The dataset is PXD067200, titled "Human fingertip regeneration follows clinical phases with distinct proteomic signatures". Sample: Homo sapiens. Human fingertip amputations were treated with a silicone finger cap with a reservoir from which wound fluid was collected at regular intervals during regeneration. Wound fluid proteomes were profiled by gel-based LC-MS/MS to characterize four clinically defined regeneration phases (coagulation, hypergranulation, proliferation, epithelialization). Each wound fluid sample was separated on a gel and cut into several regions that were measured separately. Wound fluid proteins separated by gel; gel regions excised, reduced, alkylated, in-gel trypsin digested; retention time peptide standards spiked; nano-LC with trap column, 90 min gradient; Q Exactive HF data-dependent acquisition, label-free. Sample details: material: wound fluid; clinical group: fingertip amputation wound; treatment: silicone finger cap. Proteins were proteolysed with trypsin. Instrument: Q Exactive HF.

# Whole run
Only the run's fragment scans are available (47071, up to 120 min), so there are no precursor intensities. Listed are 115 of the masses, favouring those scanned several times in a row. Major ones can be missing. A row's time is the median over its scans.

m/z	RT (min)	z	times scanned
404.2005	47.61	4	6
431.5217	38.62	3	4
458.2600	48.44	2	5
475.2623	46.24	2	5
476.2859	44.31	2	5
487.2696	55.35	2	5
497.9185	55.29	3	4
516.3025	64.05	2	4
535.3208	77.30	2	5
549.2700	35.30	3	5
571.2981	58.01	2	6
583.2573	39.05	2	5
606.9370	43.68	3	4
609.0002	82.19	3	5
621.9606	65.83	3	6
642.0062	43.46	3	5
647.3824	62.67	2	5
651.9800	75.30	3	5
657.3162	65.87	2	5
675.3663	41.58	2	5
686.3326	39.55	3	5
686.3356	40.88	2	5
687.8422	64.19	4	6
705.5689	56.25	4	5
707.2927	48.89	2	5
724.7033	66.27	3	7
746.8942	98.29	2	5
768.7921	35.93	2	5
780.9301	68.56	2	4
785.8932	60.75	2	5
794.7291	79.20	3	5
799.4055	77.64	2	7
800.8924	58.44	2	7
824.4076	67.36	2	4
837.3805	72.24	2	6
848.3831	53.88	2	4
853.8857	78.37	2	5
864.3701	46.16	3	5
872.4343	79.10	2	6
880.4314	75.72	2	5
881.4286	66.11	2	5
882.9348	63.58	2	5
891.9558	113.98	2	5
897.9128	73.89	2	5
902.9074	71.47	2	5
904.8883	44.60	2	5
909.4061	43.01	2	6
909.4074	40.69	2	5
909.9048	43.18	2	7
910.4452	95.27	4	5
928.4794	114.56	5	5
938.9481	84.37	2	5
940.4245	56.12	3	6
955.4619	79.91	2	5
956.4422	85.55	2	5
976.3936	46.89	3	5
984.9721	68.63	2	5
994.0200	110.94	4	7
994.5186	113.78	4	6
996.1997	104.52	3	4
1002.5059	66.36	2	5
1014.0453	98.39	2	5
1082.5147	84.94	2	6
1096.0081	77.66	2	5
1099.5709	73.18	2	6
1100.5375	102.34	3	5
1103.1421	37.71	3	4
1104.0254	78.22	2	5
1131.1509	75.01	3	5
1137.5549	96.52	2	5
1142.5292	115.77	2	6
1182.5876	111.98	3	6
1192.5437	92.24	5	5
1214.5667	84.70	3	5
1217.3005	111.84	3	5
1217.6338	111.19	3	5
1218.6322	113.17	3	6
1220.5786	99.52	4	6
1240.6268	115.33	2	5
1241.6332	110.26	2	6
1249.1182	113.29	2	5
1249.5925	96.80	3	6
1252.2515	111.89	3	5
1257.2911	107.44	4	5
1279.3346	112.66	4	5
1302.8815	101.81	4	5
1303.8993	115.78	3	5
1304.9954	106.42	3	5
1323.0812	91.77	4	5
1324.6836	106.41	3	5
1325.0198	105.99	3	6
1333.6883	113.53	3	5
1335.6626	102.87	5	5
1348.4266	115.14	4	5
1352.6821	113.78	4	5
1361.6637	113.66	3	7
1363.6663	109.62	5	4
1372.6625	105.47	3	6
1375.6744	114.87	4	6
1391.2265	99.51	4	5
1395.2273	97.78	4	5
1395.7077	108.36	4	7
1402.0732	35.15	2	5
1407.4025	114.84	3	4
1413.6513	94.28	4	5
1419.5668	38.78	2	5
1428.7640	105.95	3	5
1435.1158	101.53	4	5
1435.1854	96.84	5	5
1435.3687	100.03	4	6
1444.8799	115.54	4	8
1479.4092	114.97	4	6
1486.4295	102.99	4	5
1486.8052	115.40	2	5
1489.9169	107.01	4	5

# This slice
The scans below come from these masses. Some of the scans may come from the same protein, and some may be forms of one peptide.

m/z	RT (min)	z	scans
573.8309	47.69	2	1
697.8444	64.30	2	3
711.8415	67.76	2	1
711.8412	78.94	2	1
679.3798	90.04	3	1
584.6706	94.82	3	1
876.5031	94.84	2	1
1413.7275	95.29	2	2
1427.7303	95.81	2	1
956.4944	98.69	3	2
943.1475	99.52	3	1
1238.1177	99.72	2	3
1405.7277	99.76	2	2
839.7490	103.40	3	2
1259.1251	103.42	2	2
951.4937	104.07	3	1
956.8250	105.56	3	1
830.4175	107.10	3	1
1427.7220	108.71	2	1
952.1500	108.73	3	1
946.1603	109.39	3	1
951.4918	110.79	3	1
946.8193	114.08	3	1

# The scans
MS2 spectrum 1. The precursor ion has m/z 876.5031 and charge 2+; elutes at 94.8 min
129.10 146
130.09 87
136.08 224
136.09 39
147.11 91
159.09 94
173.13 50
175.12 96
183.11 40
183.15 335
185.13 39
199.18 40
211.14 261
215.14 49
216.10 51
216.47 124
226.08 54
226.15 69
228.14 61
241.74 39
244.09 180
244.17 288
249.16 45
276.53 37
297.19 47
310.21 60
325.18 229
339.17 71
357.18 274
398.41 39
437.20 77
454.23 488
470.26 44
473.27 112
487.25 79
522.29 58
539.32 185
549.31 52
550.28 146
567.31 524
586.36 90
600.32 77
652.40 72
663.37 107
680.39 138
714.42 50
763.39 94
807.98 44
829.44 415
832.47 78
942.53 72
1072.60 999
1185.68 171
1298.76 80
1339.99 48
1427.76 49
Labelled peaks:
129.10 → y1-18
130.09 → y1-17
136.08 → imm. Y
147.11 → y1
183.15 → a2
211.14 → b2
216.10 → int. NE-28
226.08 → int. NE-18
226.15 → y2-18
244.09 → int. NE
244.17 → y2
297.19 → a3
310.21 → int. PLV
325.18 → b3
339.17 → int. LNE-18
357.18 → int. LNE
437.20 → b4-17
454.23 → b4
470.26 → int. LNEL
473.27 → int. PLVY
487.25 → y4
549.31 → b5-18
550.28 → b5-17
567.31 → b5
586.36 → int. PLVYI
600.32 → y5
652.40 → a6
663.37 → b6-17
680.39 → b6
714.42 → y12^2+
763.39 → y6
1072.60 → y9
1185.68 → y10
1298.76 → y11
Proposed peptide: PLNELIPLVYIQDPK
Confidence: 0.99
Other contenders: nothing close

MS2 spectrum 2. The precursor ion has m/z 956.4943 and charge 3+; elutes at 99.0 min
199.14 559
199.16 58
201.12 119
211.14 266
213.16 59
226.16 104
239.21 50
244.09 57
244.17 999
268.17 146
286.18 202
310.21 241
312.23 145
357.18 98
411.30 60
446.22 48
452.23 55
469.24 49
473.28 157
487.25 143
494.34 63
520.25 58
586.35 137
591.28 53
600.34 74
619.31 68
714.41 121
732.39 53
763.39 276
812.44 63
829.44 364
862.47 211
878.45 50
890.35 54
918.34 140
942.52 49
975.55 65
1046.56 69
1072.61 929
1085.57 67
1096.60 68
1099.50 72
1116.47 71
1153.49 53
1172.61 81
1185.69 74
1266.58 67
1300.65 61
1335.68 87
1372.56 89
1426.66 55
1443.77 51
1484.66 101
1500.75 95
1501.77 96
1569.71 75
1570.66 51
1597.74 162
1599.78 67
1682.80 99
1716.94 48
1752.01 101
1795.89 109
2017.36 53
Relative to scan 1, the neutral mass is about 1115.47 Da heavier. The peaks in common include that scan's y2, y4, y6, y9, y10 and y12^2+. Shifted by that mass: that scan's b4 to 1569.71 (b13 here), b5 to 1682.80 (b14 here), b6 to 1795.89 (b15 here).
Labelled peaks:
199.14 → b2
211.14 → int. PL
213.16 → int. LV
226.16 → y2-18
244.09 → int. EN
244.17 → y2
268.17 → b3-18
286.18 → b3
310.21 → int. PLV
357.18 → int. LNE
469.24 → y4-18
473.28 → int. PLVY
487.25 → y4
600.34 → y5
714.41 → y12^2+
763.39 → y6
862.47 → y7
975.55 → y8
1072.61 → y9
1116.47 → b9
1185.69 → y10
1569.71 → b13
1682.80 → b14
1752.01 → y15
1795.89 → b15
Proposed peptide: VVSMDENFH[+57.0215]PLNELIPLVYIQDPK
Confidence: 0.50
Other contenders: VVSMDE[+57.0215]NFHPLNELIPLVYIQDPK 0.10; VVSMD[+57.0215]ENFHPLNELIPLVYIQDPK 0.10; something unlisted 0.30
Same sequence; the site is what is uncertain.

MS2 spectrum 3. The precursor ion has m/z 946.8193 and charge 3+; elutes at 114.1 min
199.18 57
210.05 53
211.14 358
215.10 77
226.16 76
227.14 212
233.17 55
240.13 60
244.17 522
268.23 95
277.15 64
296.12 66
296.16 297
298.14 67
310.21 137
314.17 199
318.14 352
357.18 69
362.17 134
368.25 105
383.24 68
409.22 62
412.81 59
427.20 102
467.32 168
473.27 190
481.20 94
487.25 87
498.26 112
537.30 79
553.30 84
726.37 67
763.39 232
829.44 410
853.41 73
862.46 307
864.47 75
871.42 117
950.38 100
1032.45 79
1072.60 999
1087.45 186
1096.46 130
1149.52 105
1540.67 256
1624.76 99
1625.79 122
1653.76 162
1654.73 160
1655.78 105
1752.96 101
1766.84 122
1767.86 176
Labelled peaks:
211.14 → int. PL
226.16 → y2-18
227.14 → b2
244.17 → y2
277.15 → int. YI
296.16 → b3-18
310.21 → int. PLV
314.17 → b3
357.18 → int. LNE
427.20 → b4-18
473.27 → int. PLVY
487.25 → y4
763.39 → y6
862.46 → y7
950.38 → b8
1072.60 → y9
1087.45 → b9
1540.67 → b13
1653.76 → b14
1766.84 → b15
Proposed peptide: [+27.9949]-VVSMDENFHPLNELIPLVYIQDPK
Confidence: 0.40
Other contenders: something unlisted 0.60

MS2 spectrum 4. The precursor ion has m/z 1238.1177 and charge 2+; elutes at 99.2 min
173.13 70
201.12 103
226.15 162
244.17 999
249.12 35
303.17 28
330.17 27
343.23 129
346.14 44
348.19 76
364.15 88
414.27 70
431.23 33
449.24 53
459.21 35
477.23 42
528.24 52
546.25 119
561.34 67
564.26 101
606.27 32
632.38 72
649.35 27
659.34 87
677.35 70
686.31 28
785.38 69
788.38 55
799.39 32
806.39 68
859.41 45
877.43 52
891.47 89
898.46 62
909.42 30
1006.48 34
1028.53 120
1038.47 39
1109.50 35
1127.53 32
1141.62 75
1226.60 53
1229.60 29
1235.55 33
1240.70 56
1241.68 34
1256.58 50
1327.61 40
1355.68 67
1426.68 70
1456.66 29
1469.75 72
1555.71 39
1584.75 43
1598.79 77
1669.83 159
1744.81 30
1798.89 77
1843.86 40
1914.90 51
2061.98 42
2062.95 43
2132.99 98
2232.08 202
Labelled peaks:
173.13 → a2
201.12 → b2
226.15 → y2-18
244.17 → y2
249.12 → int. FT
330.17 → int. TDL
343.23 → y3
346.14 → int. FTD-18
348.19 → b3
364.15 → int. FTD
414.27 → y4
431.23 → b4-18
449.24 → b4
459.21 → int. TDLE
477.23 → int. LFTD
546.25 → b5-18
561.34 → y5
564.26 → b5
632.38 → y6
649.35 → a6
659.34 → b6-18
677.35 → b6
788.38 → b7-18
806.39 → b7
859.41 → b8-18
877.43 → b8
891.47 → y8
1006.48 → b9
1028.53 → y9
1141.62 → y10
1229.60 → precursor-17^2+
1235.55 → b11
1240.70 → y11
1469.75 → y13
1584.75 → b14
1598.79 → y14
1669.83 → y15
1744.81 → b15
1798.89 → y16
1843.86 → b16
1914.90 → b17
2061.98 → b18
2132.99 → b19
2232.08 → b20
Proposed peptide: SLFTDLEAENDVLHC[+57.0215]VAFAVPK
Confidence: 0.99
Other contenders: nothing close

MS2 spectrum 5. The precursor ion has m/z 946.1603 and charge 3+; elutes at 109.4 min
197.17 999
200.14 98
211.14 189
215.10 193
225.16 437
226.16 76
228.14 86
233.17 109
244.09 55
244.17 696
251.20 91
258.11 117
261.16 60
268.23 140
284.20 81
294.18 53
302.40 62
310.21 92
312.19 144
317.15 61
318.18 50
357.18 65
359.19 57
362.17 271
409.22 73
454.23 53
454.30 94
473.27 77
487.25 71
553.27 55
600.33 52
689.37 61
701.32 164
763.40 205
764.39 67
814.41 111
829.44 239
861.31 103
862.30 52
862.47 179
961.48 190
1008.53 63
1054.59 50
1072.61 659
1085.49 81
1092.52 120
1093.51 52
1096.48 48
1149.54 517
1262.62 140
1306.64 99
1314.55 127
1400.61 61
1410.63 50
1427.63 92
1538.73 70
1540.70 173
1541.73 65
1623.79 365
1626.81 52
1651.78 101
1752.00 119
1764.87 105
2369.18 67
Labelled peaks:
197.17 → a2
200.14 → int. LN-28
211.14 → int. PL
225.16 → b2
228.14 → int. LN
244.09 → int. EN
244.17 → y2
284.20 → a3
294.18 → b3-18
310.21 → int. PLV
312.19 → b3
357.18 → int. LNE
359.19 → y3
454.23 → int. PLNE
473.27 → int. PLVY
487.25 → y4
763.40 → y6
862.47 → y7
1054.59 → y9-18
1072.61 → y9
1623.79 → a14
1651.78 → b14
1752.00 → y15
1764.87 → b15
Proposed peptide: [+26.0157]-VVSMDENFHPLNELIPLVYIQDPK
Confidence: 0.40
Other contenders: something unlisted 0.60

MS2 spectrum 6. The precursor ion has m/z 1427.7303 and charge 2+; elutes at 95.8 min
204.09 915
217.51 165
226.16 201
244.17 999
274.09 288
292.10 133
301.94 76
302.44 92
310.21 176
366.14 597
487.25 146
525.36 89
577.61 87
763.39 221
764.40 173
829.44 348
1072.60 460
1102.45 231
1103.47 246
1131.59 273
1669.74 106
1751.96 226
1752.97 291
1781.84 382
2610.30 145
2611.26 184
Labelled peaks:
226.16 → y2-18
244.17 → y2
310.21 → int. PLV
487.25 → y4
763.39 → y6
1072.60 → y9
1103.47 → b9
1131.59 → y19-17^2+
1669.74 → b14
1751.96 → y15
1752.97 → y15 iso1
2610.30 → y22-18
2611.26 → b22
Proposed peptide: [+27.9949]-VVSM[+15.9949]DENFHPLNELIPLVYIQDPK
Confidence: 0.30
Other contenders: VVS[+27.9949]M[+15.9949]DENFHPLNELIPLVYIQDPK 0.05; something unlisted 0.65
Same sequence; the site is what is uncertain.

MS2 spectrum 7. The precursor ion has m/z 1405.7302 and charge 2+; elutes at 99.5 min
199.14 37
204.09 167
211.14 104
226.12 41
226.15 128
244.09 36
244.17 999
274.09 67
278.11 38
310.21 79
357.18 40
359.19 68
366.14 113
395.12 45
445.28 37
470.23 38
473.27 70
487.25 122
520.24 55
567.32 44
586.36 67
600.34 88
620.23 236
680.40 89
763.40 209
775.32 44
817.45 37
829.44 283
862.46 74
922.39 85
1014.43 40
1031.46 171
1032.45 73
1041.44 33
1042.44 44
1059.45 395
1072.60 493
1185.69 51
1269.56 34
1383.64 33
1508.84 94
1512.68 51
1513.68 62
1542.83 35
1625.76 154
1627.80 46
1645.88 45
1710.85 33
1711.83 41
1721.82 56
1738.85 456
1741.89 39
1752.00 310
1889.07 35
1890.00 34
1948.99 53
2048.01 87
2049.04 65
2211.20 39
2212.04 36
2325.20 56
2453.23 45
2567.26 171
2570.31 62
Relative to scan 1, the neutral mass is about 1058.45 Da heavier. Recurring here: scan 1's y2, y4, y5, y6, y9 and y10. Shifted by that mass: that scan's b3 to 1383.64 (b12 here), b4 to 1512.68 (b13 here), b5 to 1625.76 (b14 here), b6 to 1738.85 (b15 here).
Labelled peaks:
199.14 → b2
211.14 → int. PL
226.15 → y2-18
244.09 → int. EN
244.17 → y2
310.21 → int. PLV
357.18 → int. LNE
359.19 → y3
470.23 → y4-17
473.27 → int. PLVY
487.25 → y4
520.24 → int. YIQD
567.32 → int. PLNEL
586.36 → int. PLVYI
600.34 → y5
680.40 → int. PLNELI
763.40 → y6
775.32 → b7
862.46 → y7
922.39 → b8
1031.46 → a9
1041.44 → b9-18
1042.44 → b9-17
1059.45 → b9
1072.60 → y9
1185.69 → y10
1383.64 → b12
1512.68 → b13
1513.68 → b13 iso1
1625.76 → b14
1710.85 → a15
1721.82 → b15-17
1738.85 → b15
1752.00 → y15
1889.07 → y16
1948.99 → b17
2048.01 → b18
2567.26 → b22
Proposed peptide: VVSMDENFHPLNELIPLVYIQDPK
Confidence: 0.99
Other contenders: nothing close

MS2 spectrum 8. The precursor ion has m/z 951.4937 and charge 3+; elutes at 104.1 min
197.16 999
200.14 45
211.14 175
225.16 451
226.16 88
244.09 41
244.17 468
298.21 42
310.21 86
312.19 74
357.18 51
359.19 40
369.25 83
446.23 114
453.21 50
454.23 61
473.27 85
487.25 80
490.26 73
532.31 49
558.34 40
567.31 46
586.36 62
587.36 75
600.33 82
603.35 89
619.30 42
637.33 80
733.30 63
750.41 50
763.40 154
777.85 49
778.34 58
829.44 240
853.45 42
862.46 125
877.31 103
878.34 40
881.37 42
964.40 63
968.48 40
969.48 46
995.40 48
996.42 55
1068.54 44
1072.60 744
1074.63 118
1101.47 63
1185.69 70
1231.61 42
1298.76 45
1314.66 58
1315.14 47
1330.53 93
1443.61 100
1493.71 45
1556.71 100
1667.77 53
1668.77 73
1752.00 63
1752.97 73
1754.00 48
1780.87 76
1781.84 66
Compared with scan 7, this peptide measures about 42.01 Da heavier. Shared peaks include that scan's y3, y4, y5, y6, y7, y9, y10 and y15. Moved by the same mass: scan 7's b8 to 964.40, b9 to 1101.47, b14 to 1667.77, b15 to 1780.87.
Labelled peaks:
197.16 → a2
211.14 → int. PL
225.16 → b2
244.09 → int. EN
244.17 → y2
310.21 → int. PLV
312.19 → b3
357.18 → int. LNE
359.19 → y3
454.23 → int. PLNE
473.27 → int. PLVY
487.25 → y4
586.36 → int. PLVYI
600.33 → y5
763.40 → y6
777.85 → b13^2+
862.46 → y7
964.40 → b8
1072.60 → y9
1101.47 → b9
1185.69 → y10
1298.76 → y11
1314.66 → y22^2+
1667.77 → b14
1668.77 → b14 iso1
1752.00 → y15
1780.87 → b15
Proposed peptide: [+26.0157]-VVSM[+15.9949]DENFHPLNELIPLVYIQDPK
Confidence: 0.80
Other contenders: something unlisted 0.20

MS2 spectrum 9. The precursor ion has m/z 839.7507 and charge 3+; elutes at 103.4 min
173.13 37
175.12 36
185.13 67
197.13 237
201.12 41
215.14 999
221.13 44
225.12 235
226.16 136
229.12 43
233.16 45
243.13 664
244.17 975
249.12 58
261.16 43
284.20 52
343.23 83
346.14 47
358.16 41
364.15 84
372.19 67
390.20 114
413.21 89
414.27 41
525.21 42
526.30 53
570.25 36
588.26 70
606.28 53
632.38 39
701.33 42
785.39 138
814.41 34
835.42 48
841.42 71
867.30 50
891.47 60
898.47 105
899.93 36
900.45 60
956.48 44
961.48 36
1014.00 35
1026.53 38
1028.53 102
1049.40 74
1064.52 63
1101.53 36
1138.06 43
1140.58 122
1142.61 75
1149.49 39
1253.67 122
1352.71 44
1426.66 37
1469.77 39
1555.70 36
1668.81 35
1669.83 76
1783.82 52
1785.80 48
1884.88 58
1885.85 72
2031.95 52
Against scan 4, the neutral mass is about 42.01 Da heavier. Shared peaks include scan 4's y2, y3, y4, y6, y8, y9, y13 and y15. Moved by the same mass: scan 4's b2 to 243.13, b3 to 390.20, b5 to 606.28, b16 to 1885.85.
Labelled peaks:
197.13 → int. VP
201.12 → int. DL-28
215.14 → a2
221.13 → int. FT-28
225.12 → b2-18
226.16 → y2-18
229.12 → int. DL
233.16 → int. LF-28
243.13 → b2
244.17 → y2
249.12 → int. FT
261.16 → int. LF
343.23 → y3
346.14 → int. FTD-18
358.16 → int. DLE
364.15 → int. FTD
372.19 → b3-18
390.20 → b3
414.27 → y4
588.26 → b5-18
606.28 → b5
632.38 → y6
835.42 → y15^2+
891.47 → y8
899.93 → y16^2+
956.48 → y17^2+
1014.00 → y18^2+
1028.53 → y9
1064.52 → y19^2+
1138.06 → y20^2+
1469.77 → y13
1669.83 → y15
1885.85 → b16
Proposed peptide: [+42.0106]-SLFTDLEAENDVLHC[+57.0215]VAFAVPK
Confidence: 0.85
Other contenders: something unlisted 0.15

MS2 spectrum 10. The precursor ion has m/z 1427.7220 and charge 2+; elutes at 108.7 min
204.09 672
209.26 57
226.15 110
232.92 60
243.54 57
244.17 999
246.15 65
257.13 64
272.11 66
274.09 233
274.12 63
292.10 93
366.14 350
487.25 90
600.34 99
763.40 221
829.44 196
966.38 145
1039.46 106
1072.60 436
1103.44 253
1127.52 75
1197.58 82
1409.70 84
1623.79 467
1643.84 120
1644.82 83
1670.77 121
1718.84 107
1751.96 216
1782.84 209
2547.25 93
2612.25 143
Labelled peaks:
226.15 → y2-18
244.17 → y2
487.25 → y4
600.34 → y5
763.40 → y6
966.38 → b8
1072.60 → y9
1103.44 → b9
1718.84 → b15-64
1751.96 → y15
1782.84 → b15
Proposed peptide: [+27.9949]-VVSM[+15.9949]DENFHPLNELIPLVYIQDPK
Confidence: 0.30
Other contenders: VVS[+27.9949]M[+15.9949]DENFHPLNELIPLVYIQDPK 0.05; something unlisted 0.65
Same sequence; the site is what is uncertain.

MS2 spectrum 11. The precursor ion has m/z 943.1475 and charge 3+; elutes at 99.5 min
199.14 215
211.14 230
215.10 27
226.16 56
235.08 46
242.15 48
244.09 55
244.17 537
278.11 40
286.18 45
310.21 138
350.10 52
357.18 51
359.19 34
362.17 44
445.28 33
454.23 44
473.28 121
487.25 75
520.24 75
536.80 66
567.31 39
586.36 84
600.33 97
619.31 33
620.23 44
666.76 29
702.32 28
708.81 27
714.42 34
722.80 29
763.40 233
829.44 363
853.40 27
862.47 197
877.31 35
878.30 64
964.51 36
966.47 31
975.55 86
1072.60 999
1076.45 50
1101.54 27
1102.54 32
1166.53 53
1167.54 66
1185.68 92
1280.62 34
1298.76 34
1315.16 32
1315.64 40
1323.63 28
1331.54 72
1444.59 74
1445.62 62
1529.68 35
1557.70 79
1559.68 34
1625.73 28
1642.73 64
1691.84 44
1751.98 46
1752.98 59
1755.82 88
Against scan 7, the neutral mass is about 16.97 Da heavier. Recurring here: that scan's y3, y4, y5, y6, y7, y9, y10 and y15. Moved by the same mass: that scan's b14 to 1642.73, b15 to 1755.82.
Labelled peaks:
199.14 → b2
211.14 → int. PL
226.16 → y2-18
235.08 → int. SM[+15.9949]
242.15 → int. IQ
244.09 → int. NE
244.17 → y2
286.18 → b3
310.21 → int. PLV
350.10 → int. SM[+15.9949]D
357.18 → int. LNE
359.19 → y3
454.23 → int. PLNE
473.28 → int. PLVY
487.25 → y4
520.24 → int. YIQD
536.80 → y9^2+
567.31 → int. PLNEL
586.36 → int. PLVYI
600.33 → y5
714.42 → y12^2+
763.40 → y6
862.47 → y7
975.55 → y8
1072.60 → y9
1185.68 → y10
1298.76 → y11
1315.16 → y22^2+
1642.73 → b14
1751.98 → y15
1752.98 → y15 iso1
1755.82 → b15
Proposed peptide: VVSM[+15.9949]DEN[+0.9840]FHPLNELIPLVYIQDPK
Confidence: 0.75
Other contenders: VVSM[+15.9949]DENFHPLN[+0.9840]ELIPLVYIQDPK 0.15; something unlisted 0.10
Same sequence; the site is what is uncertain.

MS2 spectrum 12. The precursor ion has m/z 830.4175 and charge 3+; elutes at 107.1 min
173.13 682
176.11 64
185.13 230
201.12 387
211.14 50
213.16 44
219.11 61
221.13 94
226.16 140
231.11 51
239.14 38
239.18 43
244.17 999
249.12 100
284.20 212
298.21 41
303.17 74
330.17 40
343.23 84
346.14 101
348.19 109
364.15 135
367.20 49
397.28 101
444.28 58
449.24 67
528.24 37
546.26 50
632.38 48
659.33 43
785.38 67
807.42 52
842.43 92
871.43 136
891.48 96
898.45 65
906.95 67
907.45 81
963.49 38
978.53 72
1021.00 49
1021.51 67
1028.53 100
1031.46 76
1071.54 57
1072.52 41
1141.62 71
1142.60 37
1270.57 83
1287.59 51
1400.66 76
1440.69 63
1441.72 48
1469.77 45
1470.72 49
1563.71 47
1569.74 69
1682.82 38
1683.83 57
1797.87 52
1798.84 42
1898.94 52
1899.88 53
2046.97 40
Against scan 4, this peptide measures about 14.01 Da heavier. Shared peaks include that scan's b4, y2, y3, y6, y8, y9, y10 and y13. Shifted by that mass: that scan's y15 to 1683.83.
Labelled peaks:
173.13 → a2
201.12 → b2
213.16 → int. VL
219.11 → int. AF
221.13 → int. FT-28
226.16 → y2-18
231.11 → int. FT-18
244.17 → y2
249.12 → int. FT
343.23 → y3
346.14 → int. FTD-18
348.19 → b3
364.15 → int. FTD
449.24 → b4
546.26 → b5-18
632.38 → y6
659.33 → b6-18
842.43 → y15^2+
891.48 → y8
898.45 → y16-17^2+
906.95 → y16^2+
907.45 → y16^2+ iso1
963.49 → y17^2+
1021.00 → y18^2+
1021.51 → y18^2+ iso1
1028.53 → y9
1071.54 → y19^2+
1141.62 → y10
1469.77 → y13
1683.83 → y15
Proposed peptide: SLFTDLEAE[+14.0157]NDVLHC[+57.0215]VAFAVPK
Confidence: 0.80
Other contenders: SLFTDLEAEND[+14.0157]VLHC[+57.0215]VAFAVPK 0.05; something unlisted 0.15
Same sequence; the site is what is uncertain.

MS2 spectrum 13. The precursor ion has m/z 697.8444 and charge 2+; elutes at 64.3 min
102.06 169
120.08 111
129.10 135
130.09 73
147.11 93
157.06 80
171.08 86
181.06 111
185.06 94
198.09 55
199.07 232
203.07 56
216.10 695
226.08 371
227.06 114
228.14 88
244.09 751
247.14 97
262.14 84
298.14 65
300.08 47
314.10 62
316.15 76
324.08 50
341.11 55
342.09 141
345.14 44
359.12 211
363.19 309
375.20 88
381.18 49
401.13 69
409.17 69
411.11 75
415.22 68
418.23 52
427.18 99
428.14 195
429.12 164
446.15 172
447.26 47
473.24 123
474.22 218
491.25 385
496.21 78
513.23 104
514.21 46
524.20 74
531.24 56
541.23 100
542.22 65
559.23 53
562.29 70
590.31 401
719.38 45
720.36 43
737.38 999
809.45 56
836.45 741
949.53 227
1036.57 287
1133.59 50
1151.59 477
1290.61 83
Labelled peaks:
102.06 → imm. E
120.08 → imm. F
129.10 → y1-18
130.09 → y1-17
147.11 → y1
185.06 → int. DS-18
203.07 → int. DS
216.10 → a2
226.08 → b2-18
227.06 → b2-17
228.14 → int. VQ
244.09 → b2
247.14 → int. VF
262.14 → y2
298.14 → int. DSL-18
316.15 → int. DSL
341.11 → b3-18
342.09 → b3-17
345.14 → int. QTD
359.12 → b3
363.19 → y3
375.20 → int. FVQ
415.22 → int. DSLV
428.14 → b4-18
429.12 → b4-17
446.15 → b4
447.26 → int. SLVF
473.24 → y4-18
474.22 → y4-17
491.25 → y4
531.24 → a5
541.23 → b5-18
559.23 → b5
590.31 → y5
719.38 → y6-18
720.36 → y6-17
737.38 → y6
836.45 → y7
949.53 → y8
1036.57 → y9
1133.59 → y10-18
1151.59 → y10
Proposed peptide: NEDSLVFVQTDK
Confidence: 0.99
Other contenders: nothing close

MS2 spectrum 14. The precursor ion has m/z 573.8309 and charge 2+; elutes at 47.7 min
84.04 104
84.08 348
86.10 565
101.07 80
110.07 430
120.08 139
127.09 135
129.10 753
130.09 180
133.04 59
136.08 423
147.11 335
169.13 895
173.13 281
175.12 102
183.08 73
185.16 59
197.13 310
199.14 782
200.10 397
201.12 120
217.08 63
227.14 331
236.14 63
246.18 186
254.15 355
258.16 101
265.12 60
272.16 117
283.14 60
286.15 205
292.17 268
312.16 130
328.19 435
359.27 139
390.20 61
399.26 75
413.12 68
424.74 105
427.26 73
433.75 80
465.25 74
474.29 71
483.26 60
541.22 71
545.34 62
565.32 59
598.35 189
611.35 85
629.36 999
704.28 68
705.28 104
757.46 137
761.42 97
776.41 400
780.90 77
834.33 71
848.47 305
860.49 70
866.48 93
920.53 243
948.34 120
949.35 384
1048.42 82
Labelled peaks:
84.04 → imm. Q-17
84.08 → imm. K-17
86.10 → imm. L/I
101.07 → imm. Q
129.10 → y1-18
130.09 → y1-17
136.08 → imm. Y
147.11 → y1
199.14 → a2
227.14 → b2
246.18 → y2
283.14 → int. PGQ
390.20 → b3
483.26 → int. PGQTV
565.32 → precursor-17^2+
611.35 → y6-18
629.36 → y6
757.46 → y7
920.53 → y8
Proposed peptide: [+26.0157]-SIYKPGQTVK
Confidence: 0.85
Other contenders: something unlisted 0.15

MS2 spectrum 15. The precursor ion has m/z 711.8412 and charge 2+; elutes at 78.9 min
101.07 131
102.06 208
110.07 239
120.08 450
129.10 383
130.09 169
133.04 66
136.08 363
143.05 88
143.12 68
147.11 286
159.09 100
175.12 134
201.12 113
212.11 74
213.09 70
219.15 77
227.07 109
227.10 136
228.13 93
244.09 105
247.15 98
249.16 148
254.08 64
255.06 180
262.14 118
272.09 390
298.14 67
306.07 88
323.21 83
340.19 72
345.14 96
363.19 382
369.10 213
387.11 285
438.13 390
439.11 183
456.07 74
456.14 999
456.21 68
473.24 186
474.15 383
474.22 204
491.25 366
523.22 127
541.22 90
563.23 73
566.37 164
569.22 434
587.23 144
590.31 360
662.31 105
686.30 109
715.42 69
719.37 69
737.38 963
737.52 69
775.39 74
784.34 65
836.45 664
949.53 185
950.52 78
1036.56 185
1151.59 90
Against scan 13, the neutral mass is about 27.99 Da heavier. Shared peaks include scan 13's y3, y4, y5, y6, y7, y8, y9 and y10. Shifted by that mass: scan 13's b2 to 272.09, b3 to 387.11, b4 to 474.15, b5 to 587.23.
Labelled peaks:
101.07 → imm. Q
102.06 → imm. E
120.08 → imm. F
129.10 → y1-18
130.09 → y1-17
143.05 → b1
147.11 → y1
201.12 → int. SL
219.15 → int. VF-28
228.13 → int. VQ
244.09 → a2
247.15 → int. VF
254.08 → b2-18
255.06 → b2-17
262.14 → y2
272.09 → b2
345.14 → int. QTD
363.19 → y3
369.10 → b3-18
387.11 → b3
456.14 → b4-18
473.24 → y4-18
474.15 → b4
474.22 → y4-17
491.25 → y4
569.22 → b5-18
587.23 → b5
590.31 → y5
686.30 → b6
719.37 → y6-18
737.38 → y6
836.45 → y7
949.53 → y8
1036.56 → y9
1151.59 → y10
Proposed peptide: [+27.9949]-NEDSLVFVQTDK
Confidence: 0.85
Other contenders: something unlisted 0.15

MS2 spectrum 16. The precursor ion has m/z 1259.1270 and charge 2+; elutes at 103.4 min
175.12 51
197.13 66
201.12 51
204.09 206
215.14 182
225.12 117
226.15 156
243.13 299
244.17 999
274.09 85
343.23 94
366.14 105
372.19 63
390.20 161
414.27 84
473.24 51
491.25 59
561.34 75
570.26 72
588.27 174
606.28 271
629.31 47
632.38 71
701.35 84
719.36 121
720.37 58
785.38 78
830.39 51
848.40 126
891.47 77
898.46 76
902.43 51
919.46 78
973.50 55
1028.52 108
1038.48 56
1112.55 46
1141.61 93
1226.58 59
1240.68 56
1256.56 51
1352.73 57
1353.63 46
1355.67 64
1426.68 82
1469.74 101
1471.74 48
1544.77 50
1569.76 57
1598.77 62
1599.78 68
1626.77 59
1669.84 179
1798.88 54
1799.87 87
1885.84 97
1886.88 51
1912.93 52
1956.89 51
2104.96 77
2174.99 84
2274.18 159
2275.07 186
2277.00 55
Same neutral mass as scan 9, at another charge and at about the same time. The peaks in common include that scan's y2, y3, y4, y6, y8, y9, y13 and y15.
Labelled peaks:
197.13 → int. VP
215.14 → a2
225.12 → b2-18
226.15 → y2-18
243.13 → b2
244.17 → y2
343.23 → y3
372.19 → b3-18
390.20 → b3
414.27 → y4
473.24 → b4-18
491.25 → b4
561.34 → y5
588.27 → b5-18
606.28 → b5
632.38 → y6
701.35 → b6-18
719.36 → b6
830.39 → b7-18
848.40 → b7
891.47 → y8
1028.52 → y9
1141.61 → y10
1240.68 → y11
1469.74 → y13
1598.77 → y14
1599.78 → y14 iso1
1626.77 → b14
1669.84 → y15
1798.88 → y16
1885.84 → b16
1956.89 → b17
2174.99 → b19
2275.07 → y20
Proposed peptide: [+42.0106]-SLFTDLEAENDVLHC[+57.0215]VAFAVPK
Confidence: 0.85
Other contenders: something unlisted 0.15

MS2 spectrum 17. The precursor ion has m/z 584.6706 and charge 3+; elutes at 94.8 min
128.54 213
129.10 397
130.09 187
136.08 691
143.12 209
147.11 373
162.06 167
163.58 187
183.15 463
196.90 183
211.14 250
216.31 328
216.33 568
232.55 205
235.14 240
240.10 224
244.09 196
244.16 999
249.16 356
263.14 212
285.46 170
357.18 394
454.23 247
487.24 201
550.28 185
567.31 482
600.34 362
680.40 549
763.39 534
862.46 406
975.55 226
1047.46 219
Same neutral mass as scan 1, in a different charge state and at about the same time. Shared peaks include that scan's b4, b5, b6, y1, y2, y4, y5 and y6.
Labelled peaks:
129.10 → y1-18
130.09 → y1-17
136.08 → imm. Y
147.11 → y1
183.15 → a2
211.14 → b2
235.14 → int. VY-28
244.09 → int. NE
244.16 → y2
263.14 → int. VY
357.18 → int. LNE
454.23 → b4
487.24 → y4
550.28 → b5-17
567.31 → b5
600.34 → y5
680.40 → b6
763.39 → y6
862.46 → y7
975.55 → y8
Proposed peptide: PLNELIPLVYIQDPK
Confidence: 0.99
Other contenders: nothing close

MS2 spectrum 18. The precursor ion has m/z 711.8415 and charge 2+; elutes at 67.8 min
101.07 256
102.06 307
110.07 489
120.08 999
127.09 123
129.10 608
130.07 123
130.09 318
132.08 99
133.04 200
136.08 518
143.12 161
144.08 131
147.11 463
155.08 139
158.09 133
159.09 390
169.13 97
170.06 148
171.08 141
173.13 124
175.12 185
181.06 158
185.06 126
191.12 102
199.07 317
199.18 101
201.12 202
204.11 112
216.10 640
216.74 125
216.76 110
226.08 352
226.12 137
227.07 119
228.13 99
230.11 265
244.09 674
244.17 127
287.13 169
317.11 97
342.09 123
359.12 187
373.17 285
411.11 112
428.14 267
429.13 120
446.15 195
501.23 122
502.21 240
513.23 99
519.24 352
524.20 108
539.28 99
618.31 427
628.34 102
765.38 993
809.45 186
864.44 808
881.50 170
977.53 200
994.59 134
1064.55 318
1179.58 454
Against scan 13, this peptide measures about 27.99 Da heavier. Recurring here: that scan's b2, b3, b4 and y1. Shifted by that mass: that scan's y4 to 519.24, y5 to 618.31, y6 to 765.38, y7 to 864.44, y8 to 977.53.
Labelled peaks:
101.07 → imm. Q
102.06 → imm. E
120.08 → imm. F
129.10 → y1-18
130.09 → y1-17
147.11 → y1
173.13 → int. SL-28
201.12 → int. SL
216.10 → a2
226.08 → b2-18
227.07 → b2-17
228.13 → int. VQ
244.09 → b2
342.09 → b3-17
359.12 → b3
373.17 → y3-18
428.14 → b4-18
429.13 → b4-17
446.15 → b4
501.23 → y4-18
502.21 → y4-17
519.24 → y4
618.31 → y5
765.38 → y6
864.44 → y7
977.53 → y8
1064.55 → y9
1179.58 → y10
Proposed peptide: NEDSLVFVQT[+27.9949]DK
Confidence: 0.85
Other contenders: something unlisted 0.15

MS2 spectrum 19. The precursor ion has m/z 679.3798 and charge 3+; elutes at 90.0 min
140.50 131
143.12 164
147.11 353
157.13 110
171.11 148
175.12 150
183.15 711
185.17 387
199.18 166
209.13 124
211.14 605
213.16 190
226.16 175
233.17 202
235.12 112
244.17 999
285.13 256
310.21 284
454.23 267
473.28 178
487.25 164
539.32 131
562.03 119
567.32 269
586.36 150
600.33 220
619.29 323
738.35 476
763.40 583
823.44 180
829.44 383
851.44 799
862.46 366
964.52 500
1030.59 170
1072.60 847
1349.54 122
Against scan 1, this peptide measures about 284.13 Da heavier. The peaks in common include that scan's y1, y2, y4, y5, y6 and y9. Moved by the same mass: that scan's b4 to 738.35 (b6 here), b5 to 851.44 (b7 here), b6 to 964.52 (b8 here).
Labelled peaks:
147.11 → y1
183.15 → int. PL-28
185.17 → int. LV-28
211.14 → int. PL
213.16 → int. LV
226.16 → y2-18
235.12 → y4-18^2+
244.17 → y2
285.13 → b2
310.21 → int. PLV
454.23 → int. PLNE
487.25 → y4
567.32 → int. PLNEL
586.36 → int. PLVYI
600.33 → y5
738.35 → b6
763.40 → y6
823.44 → a7
851.44 → b7
862.46 → y7
964.52 → b8
1072.60 → y9
Proposed peptide: FHPLNELIPLVYIQDPK
Confidence: 0.99
Other contenders: nothing close

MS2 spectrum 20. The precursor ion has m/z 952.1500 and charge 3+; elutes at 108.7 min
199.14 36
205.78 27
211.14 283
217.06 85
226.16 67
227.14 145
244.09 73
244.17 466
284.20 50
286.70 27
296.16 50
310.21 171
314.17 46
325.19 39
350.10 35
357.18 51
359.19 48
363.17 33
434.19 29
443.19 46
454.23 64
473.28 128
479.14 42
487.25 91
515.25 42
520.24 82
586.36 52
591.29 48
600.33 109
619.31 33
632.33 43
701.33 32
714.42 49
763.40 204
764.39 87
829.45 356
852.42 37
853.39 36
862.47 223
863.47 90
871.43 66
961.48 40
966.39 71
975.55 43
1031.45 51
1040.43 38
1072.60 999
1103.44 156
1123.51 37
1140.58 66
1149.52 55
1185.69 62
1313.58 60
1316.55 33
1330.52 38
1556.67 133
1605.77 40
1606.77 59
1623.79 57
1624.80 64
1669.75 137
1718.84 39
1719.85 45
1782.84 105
Against scan 7, this peptide measures about 43.98 Da heavier. The peaks in common include scan 7's y2, y3, y4, y5, y6, y7, y9 and y10. Moved by the same mass: that scan's b8 to 966.39, b9 to 1103.44, b13 to 1556.67, b14 to 1669.75, b15 to 1782.84.
Labelled peaks:
199.14 → a2
211.14 → int. PL
226.16 → y2-18
227.14 → b2
244.09 → int. EN
244.17 → y2
296.16 → b3-18
310.21 → int. PLV
314.17 → b3
350.10 → int. SM[+15.9949]D
359.19 → y3
443.19 → b4-18
454.23 → int. PLNE
473.28 → int. PLVY
479.14 → int. SM[+15.9949]DE
487.25 → y4
520.24 → int. YIQD
586.36 → int. PLVYI
600.33 → y5
763.40 → y6
862.47 → y7
966.39 → b8
975.55 → y8
1072.60 → y9
1103.44 → b9
1185.69 → y10
1313.58 → b11
1556.67 → b13
1669.75 → b14
1718.84 → b15-64
1719.85 → b15-64 iso1
1782.84 → b15
Proposed peptide: [+27.9949]-VVSM[+15.9949]DENFHPLNELIPLVYIQDPK
Confidence: 0.80
Other contenders: VVS[+27.9949]M[+15.9949]DENFHPLNELIPLVYIQDPK 0.10; something unlisted 0.10
Same sequence; the site is what is uncertain.

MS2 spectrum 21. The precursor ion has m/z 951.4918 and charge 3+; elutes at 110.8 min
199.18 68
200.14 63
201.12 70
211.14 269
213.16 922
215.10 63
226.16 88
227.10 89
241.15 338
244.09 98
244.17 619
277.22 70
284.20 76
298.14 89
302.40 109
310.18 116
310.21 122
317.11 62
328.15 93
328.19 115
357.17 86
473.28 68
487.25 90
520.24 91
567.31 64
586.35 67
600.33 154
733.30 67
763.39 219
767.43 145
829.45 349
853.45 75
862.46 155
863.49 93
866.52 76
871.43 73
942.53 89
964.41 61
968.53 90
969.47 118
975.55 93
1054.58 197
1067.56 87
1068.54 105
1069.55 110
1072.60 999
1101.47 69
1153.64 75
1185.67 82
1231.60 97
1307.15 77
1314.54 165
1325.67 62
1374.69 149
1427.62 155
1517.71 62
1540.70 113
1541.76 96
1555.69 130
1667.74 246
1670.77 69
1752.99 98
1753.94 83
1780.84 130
Relative to scan 7, the neutral mass is about 42.01 Da heavier. Shared peaks include that scan's y2, y4, y5, y6, y7, y9 and y10. Shifted by that mass: scan 7's b2 to 241.15, b8 to 964.41, b9 to 1101.47, b14 to 1667.74, b15 to 1780.84.
Labelled peaks:
211.14 → int. PL
213.16 → a2
226.16 → y2-18
241.15 → b2
244.09 → int. EN
244.17 → y2
310.18 → b3-18
310.21 → int. PLV
328.19 → b3
357.17 → int. LNE
473.28 → int. PLVY
487.25 → y4
520.24 → int. YIQD
600.33 → y5
763.39 → y6
862.46 → y7
964.41 → b8
975.55 → y8
1054.58 → y9-18
1072.60 → y9
1101.47 → b9
1185.67 → y10
1667.74 → b14
1780.84 → b15
Proposed peptide: [+42.0106]-VVSMDENFHPLNELIPLVYIQDPK
Confidence: 0.85
Other contenders: something unlisted 0.15

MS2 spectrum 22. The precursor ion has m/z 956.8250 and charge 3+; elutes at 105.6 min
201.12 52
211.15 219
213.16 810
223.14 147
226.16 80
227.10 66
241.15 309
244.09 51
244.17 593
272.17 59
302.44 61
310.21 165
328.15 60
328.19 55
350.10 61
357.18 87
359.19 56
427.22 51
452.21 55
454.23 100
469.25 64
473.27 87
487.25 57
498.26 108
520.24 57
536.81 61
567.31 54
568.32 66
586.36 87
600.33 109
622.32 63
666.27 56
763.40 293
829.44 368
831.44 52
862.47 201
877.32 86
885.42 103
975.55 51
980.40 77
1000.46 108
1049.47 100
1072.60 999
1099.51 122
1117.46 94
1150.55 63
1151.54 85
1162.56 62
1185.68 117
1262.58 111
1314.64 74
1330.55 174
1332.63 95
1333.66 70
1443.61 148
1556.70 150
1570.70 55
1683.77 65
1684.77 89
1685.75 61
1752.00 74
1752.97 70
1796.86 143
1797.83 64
Relative to scan 21, this peptide measures about 16.00 Da heavier. Shared peaks include scan 21's y2, y4, y5, y6, y7, y8, y9 and y10. Shifted by that mass: that scan's b8 to 980.40, b9 to 1117.46, b14 to 1683.77, b15 to 1796.86.
Labelled peaks:
211.15 → int. PL
213.16 → a2
223.14 → b2-18
226.16 → y2-18
241.15 → b2
244.09 → int. EN
244.17 → y2
310.21 → int. PLV
328.19 → b3
350.10 → int. SM[+15.9949]D
357.18 → int. LNE
359.19 → y3
454.23 → int. PLNE
473.27 → int. PLVY
487.25 → y4
520.24 → int. YIQD
536.81 → y9^2+
567.31 → int. PLNEL
586.36 → int. PLVYI
600.33 → y5
763.40 → y6
862.47 → y7
975.55 → y8
980.40 → b8
1072.60 → y9
1117.46 → b9
1185.68 → y10
1314.64 → y22^2+
1570.70 → b13
1683.77 → b14
1684.77 → b14 iso1
1752.00 → y15
1796.86 → b15
Proposed peptide: [+42.0106]-VVSM[+15.9949]DENFHPLNELIPLVYIQDPK
Confidence: 0.85
Other contenders: something unlisted 0.15

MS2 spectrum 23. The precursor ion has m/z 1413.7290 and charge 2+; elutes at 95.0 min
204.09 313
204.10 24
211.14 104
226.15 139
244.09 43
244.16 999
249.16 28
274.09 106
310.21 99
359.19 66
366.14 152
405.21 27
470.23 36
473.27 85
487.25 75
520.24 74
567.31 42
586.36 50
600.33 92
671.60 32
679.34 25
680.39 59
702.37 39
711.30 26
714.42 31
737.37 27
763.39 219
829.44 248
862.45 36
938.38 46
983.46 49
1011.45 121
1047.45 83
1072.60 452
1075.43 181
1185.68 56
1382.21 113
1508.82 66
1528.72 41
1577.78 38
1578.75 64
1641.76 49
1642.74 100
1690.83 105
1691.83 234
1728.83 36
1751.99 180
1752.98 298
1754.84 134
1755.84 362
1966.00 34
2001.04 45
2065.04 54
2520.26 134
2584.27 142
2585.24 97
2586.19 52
Against scan 7, the neutral mass is about 16.00 Da heavier. The peaks in common include that scan's y3, y4, y5, y6, y7, y9, y10 and y15. Shifted by that mass: scan 7's b8 to 938.38, b9 to 1075.43, b14 to 1641.76, b15 to 1754.84.
Labelled peaks:
226.15 → y2-18
244.16 → y2
310.21 → int. PLV
359.19 → y3
405.21 → int. YIQ
470.23 → y4-17
473.27 → int. PLVY
487.25 → y4
520.24 → int. YIQD
586.36 → int. PLVYI
600.33 → y5
680.39 → int. PLNELI
763.39 → y6
862.45 → y7
938.38 → b8
1011.45 → b9-64
1047.45 → a9
1072.60 → y9
1075.43 → b9
1185.68 → y10
1641.76 → b14
1690.83 → b15-64
1751.99 → y15
1752.98 → y15 iso1
1754.84 → b15
Proposed peptide: VVSM[+15.9949]DENFHPLNELIPLVYIQDPK
Confidence: 0.90
Other contenders: nothing close

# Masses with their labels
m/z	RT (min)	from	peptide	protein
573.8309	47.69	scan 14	[+26.0157]-SIYKPGQTVK	A2M
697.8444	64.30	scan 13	NEDSLVFVQTDK	A2M
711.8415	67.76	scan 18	NEDSLVFVQT[+27.9949]DK	A2M
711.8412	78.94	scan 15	[+27.9949]-NEDSLVFVQTDK	A2M
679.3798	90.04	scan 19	FHPLNELIPLVYIQDPK	A2M
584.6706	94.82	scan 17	PLNELIPLVYIQDPK	A2M
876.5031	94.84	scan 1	PLNELIPLVYIQDPK	A2M
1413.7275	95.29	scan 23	VVSM[+15.9949]DENFHPLNELIPLVYIQDPK	A2M
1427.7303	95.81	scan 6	[+27.9949]-VVSM[+15.9949]DENFHPLNELIPLVYIQDPK (only a guess)	A2M, if the peptide is right
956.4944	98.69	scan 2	VVSMDENFH[+57.0215]PLNELIPLVYIQDPK (uncertain)	A2M, if the peptide is right
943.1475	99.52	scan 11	VVSM[+15.9949]DEN[+0.9840]FHPLNELIPLVYIQDPK (site uncertain)	A2M
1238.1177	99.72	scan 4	SLFTDLEAENDVLHC[+57.0215]VAFAVPK	A2M
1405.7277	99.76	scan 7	VVSMDENFHPLNELIPLVYIQDPK	A2M
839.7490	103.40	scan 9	[+42.0106]-SLFTDLEAENDVLHC[+57.0215]VAFAVPK	A2M
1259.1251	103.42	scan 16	[+42.0106]-SLFTDLEAENDVLHC[+57.0215]VAFAVPK	A2M
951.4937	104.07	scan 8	[+26.0157]-VVSM[+15.9949]DENFHPLNELIPLVYIQDPK (uncertain)	A2M, if the peptide is right
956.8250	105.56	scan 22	[+42.0106]-VVSM[+15.9949]DENFHPLNELIPLVYIQDPK	A2M
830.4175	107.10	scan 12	SLFTDLEAE[+14.0157]NDVLHC[+57.0215]VAFAVPK (site uncertain)	A2M
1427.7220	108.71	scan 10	[+27.9949]-VVSM[+15.9949]DENFHPLNELIPLVYIQDPK (only a guess)	A2M, if the peptide is right
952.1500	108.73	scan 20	[+27.9949]-VVSM[+15.9949]DENFHPLNELIPLVYIQDPK (site uncertain)	A2M
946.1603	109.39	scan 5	[+26.0157]-VVSMDENFHPLNELIPLVYIQDPK (only a guess)	A2M, if the peptide is right
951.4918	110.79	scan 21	[+42.0106]-VVSMDENFHPLNELIPLVYIQDPK	A2M
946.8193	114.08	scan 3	[+27.9949]-VVSMDENFHPLNELIPLVYIQDPK (only a guess)	A2M, if the peptide is right

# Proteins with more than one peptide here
- Scans 1, 4, 7, 9, 11, 12, 13, 14, 15, 16, 17, 18, 19, 20, 21, 22 and 23: 6 peptides of Alpha-2-macroglobulin (A2M, P01023). These scans cover residues 72-93, 124-145 and 148-171 of its 1474 residues. Scans 2, 3, 5, 6, 8 and 10 may belong here too.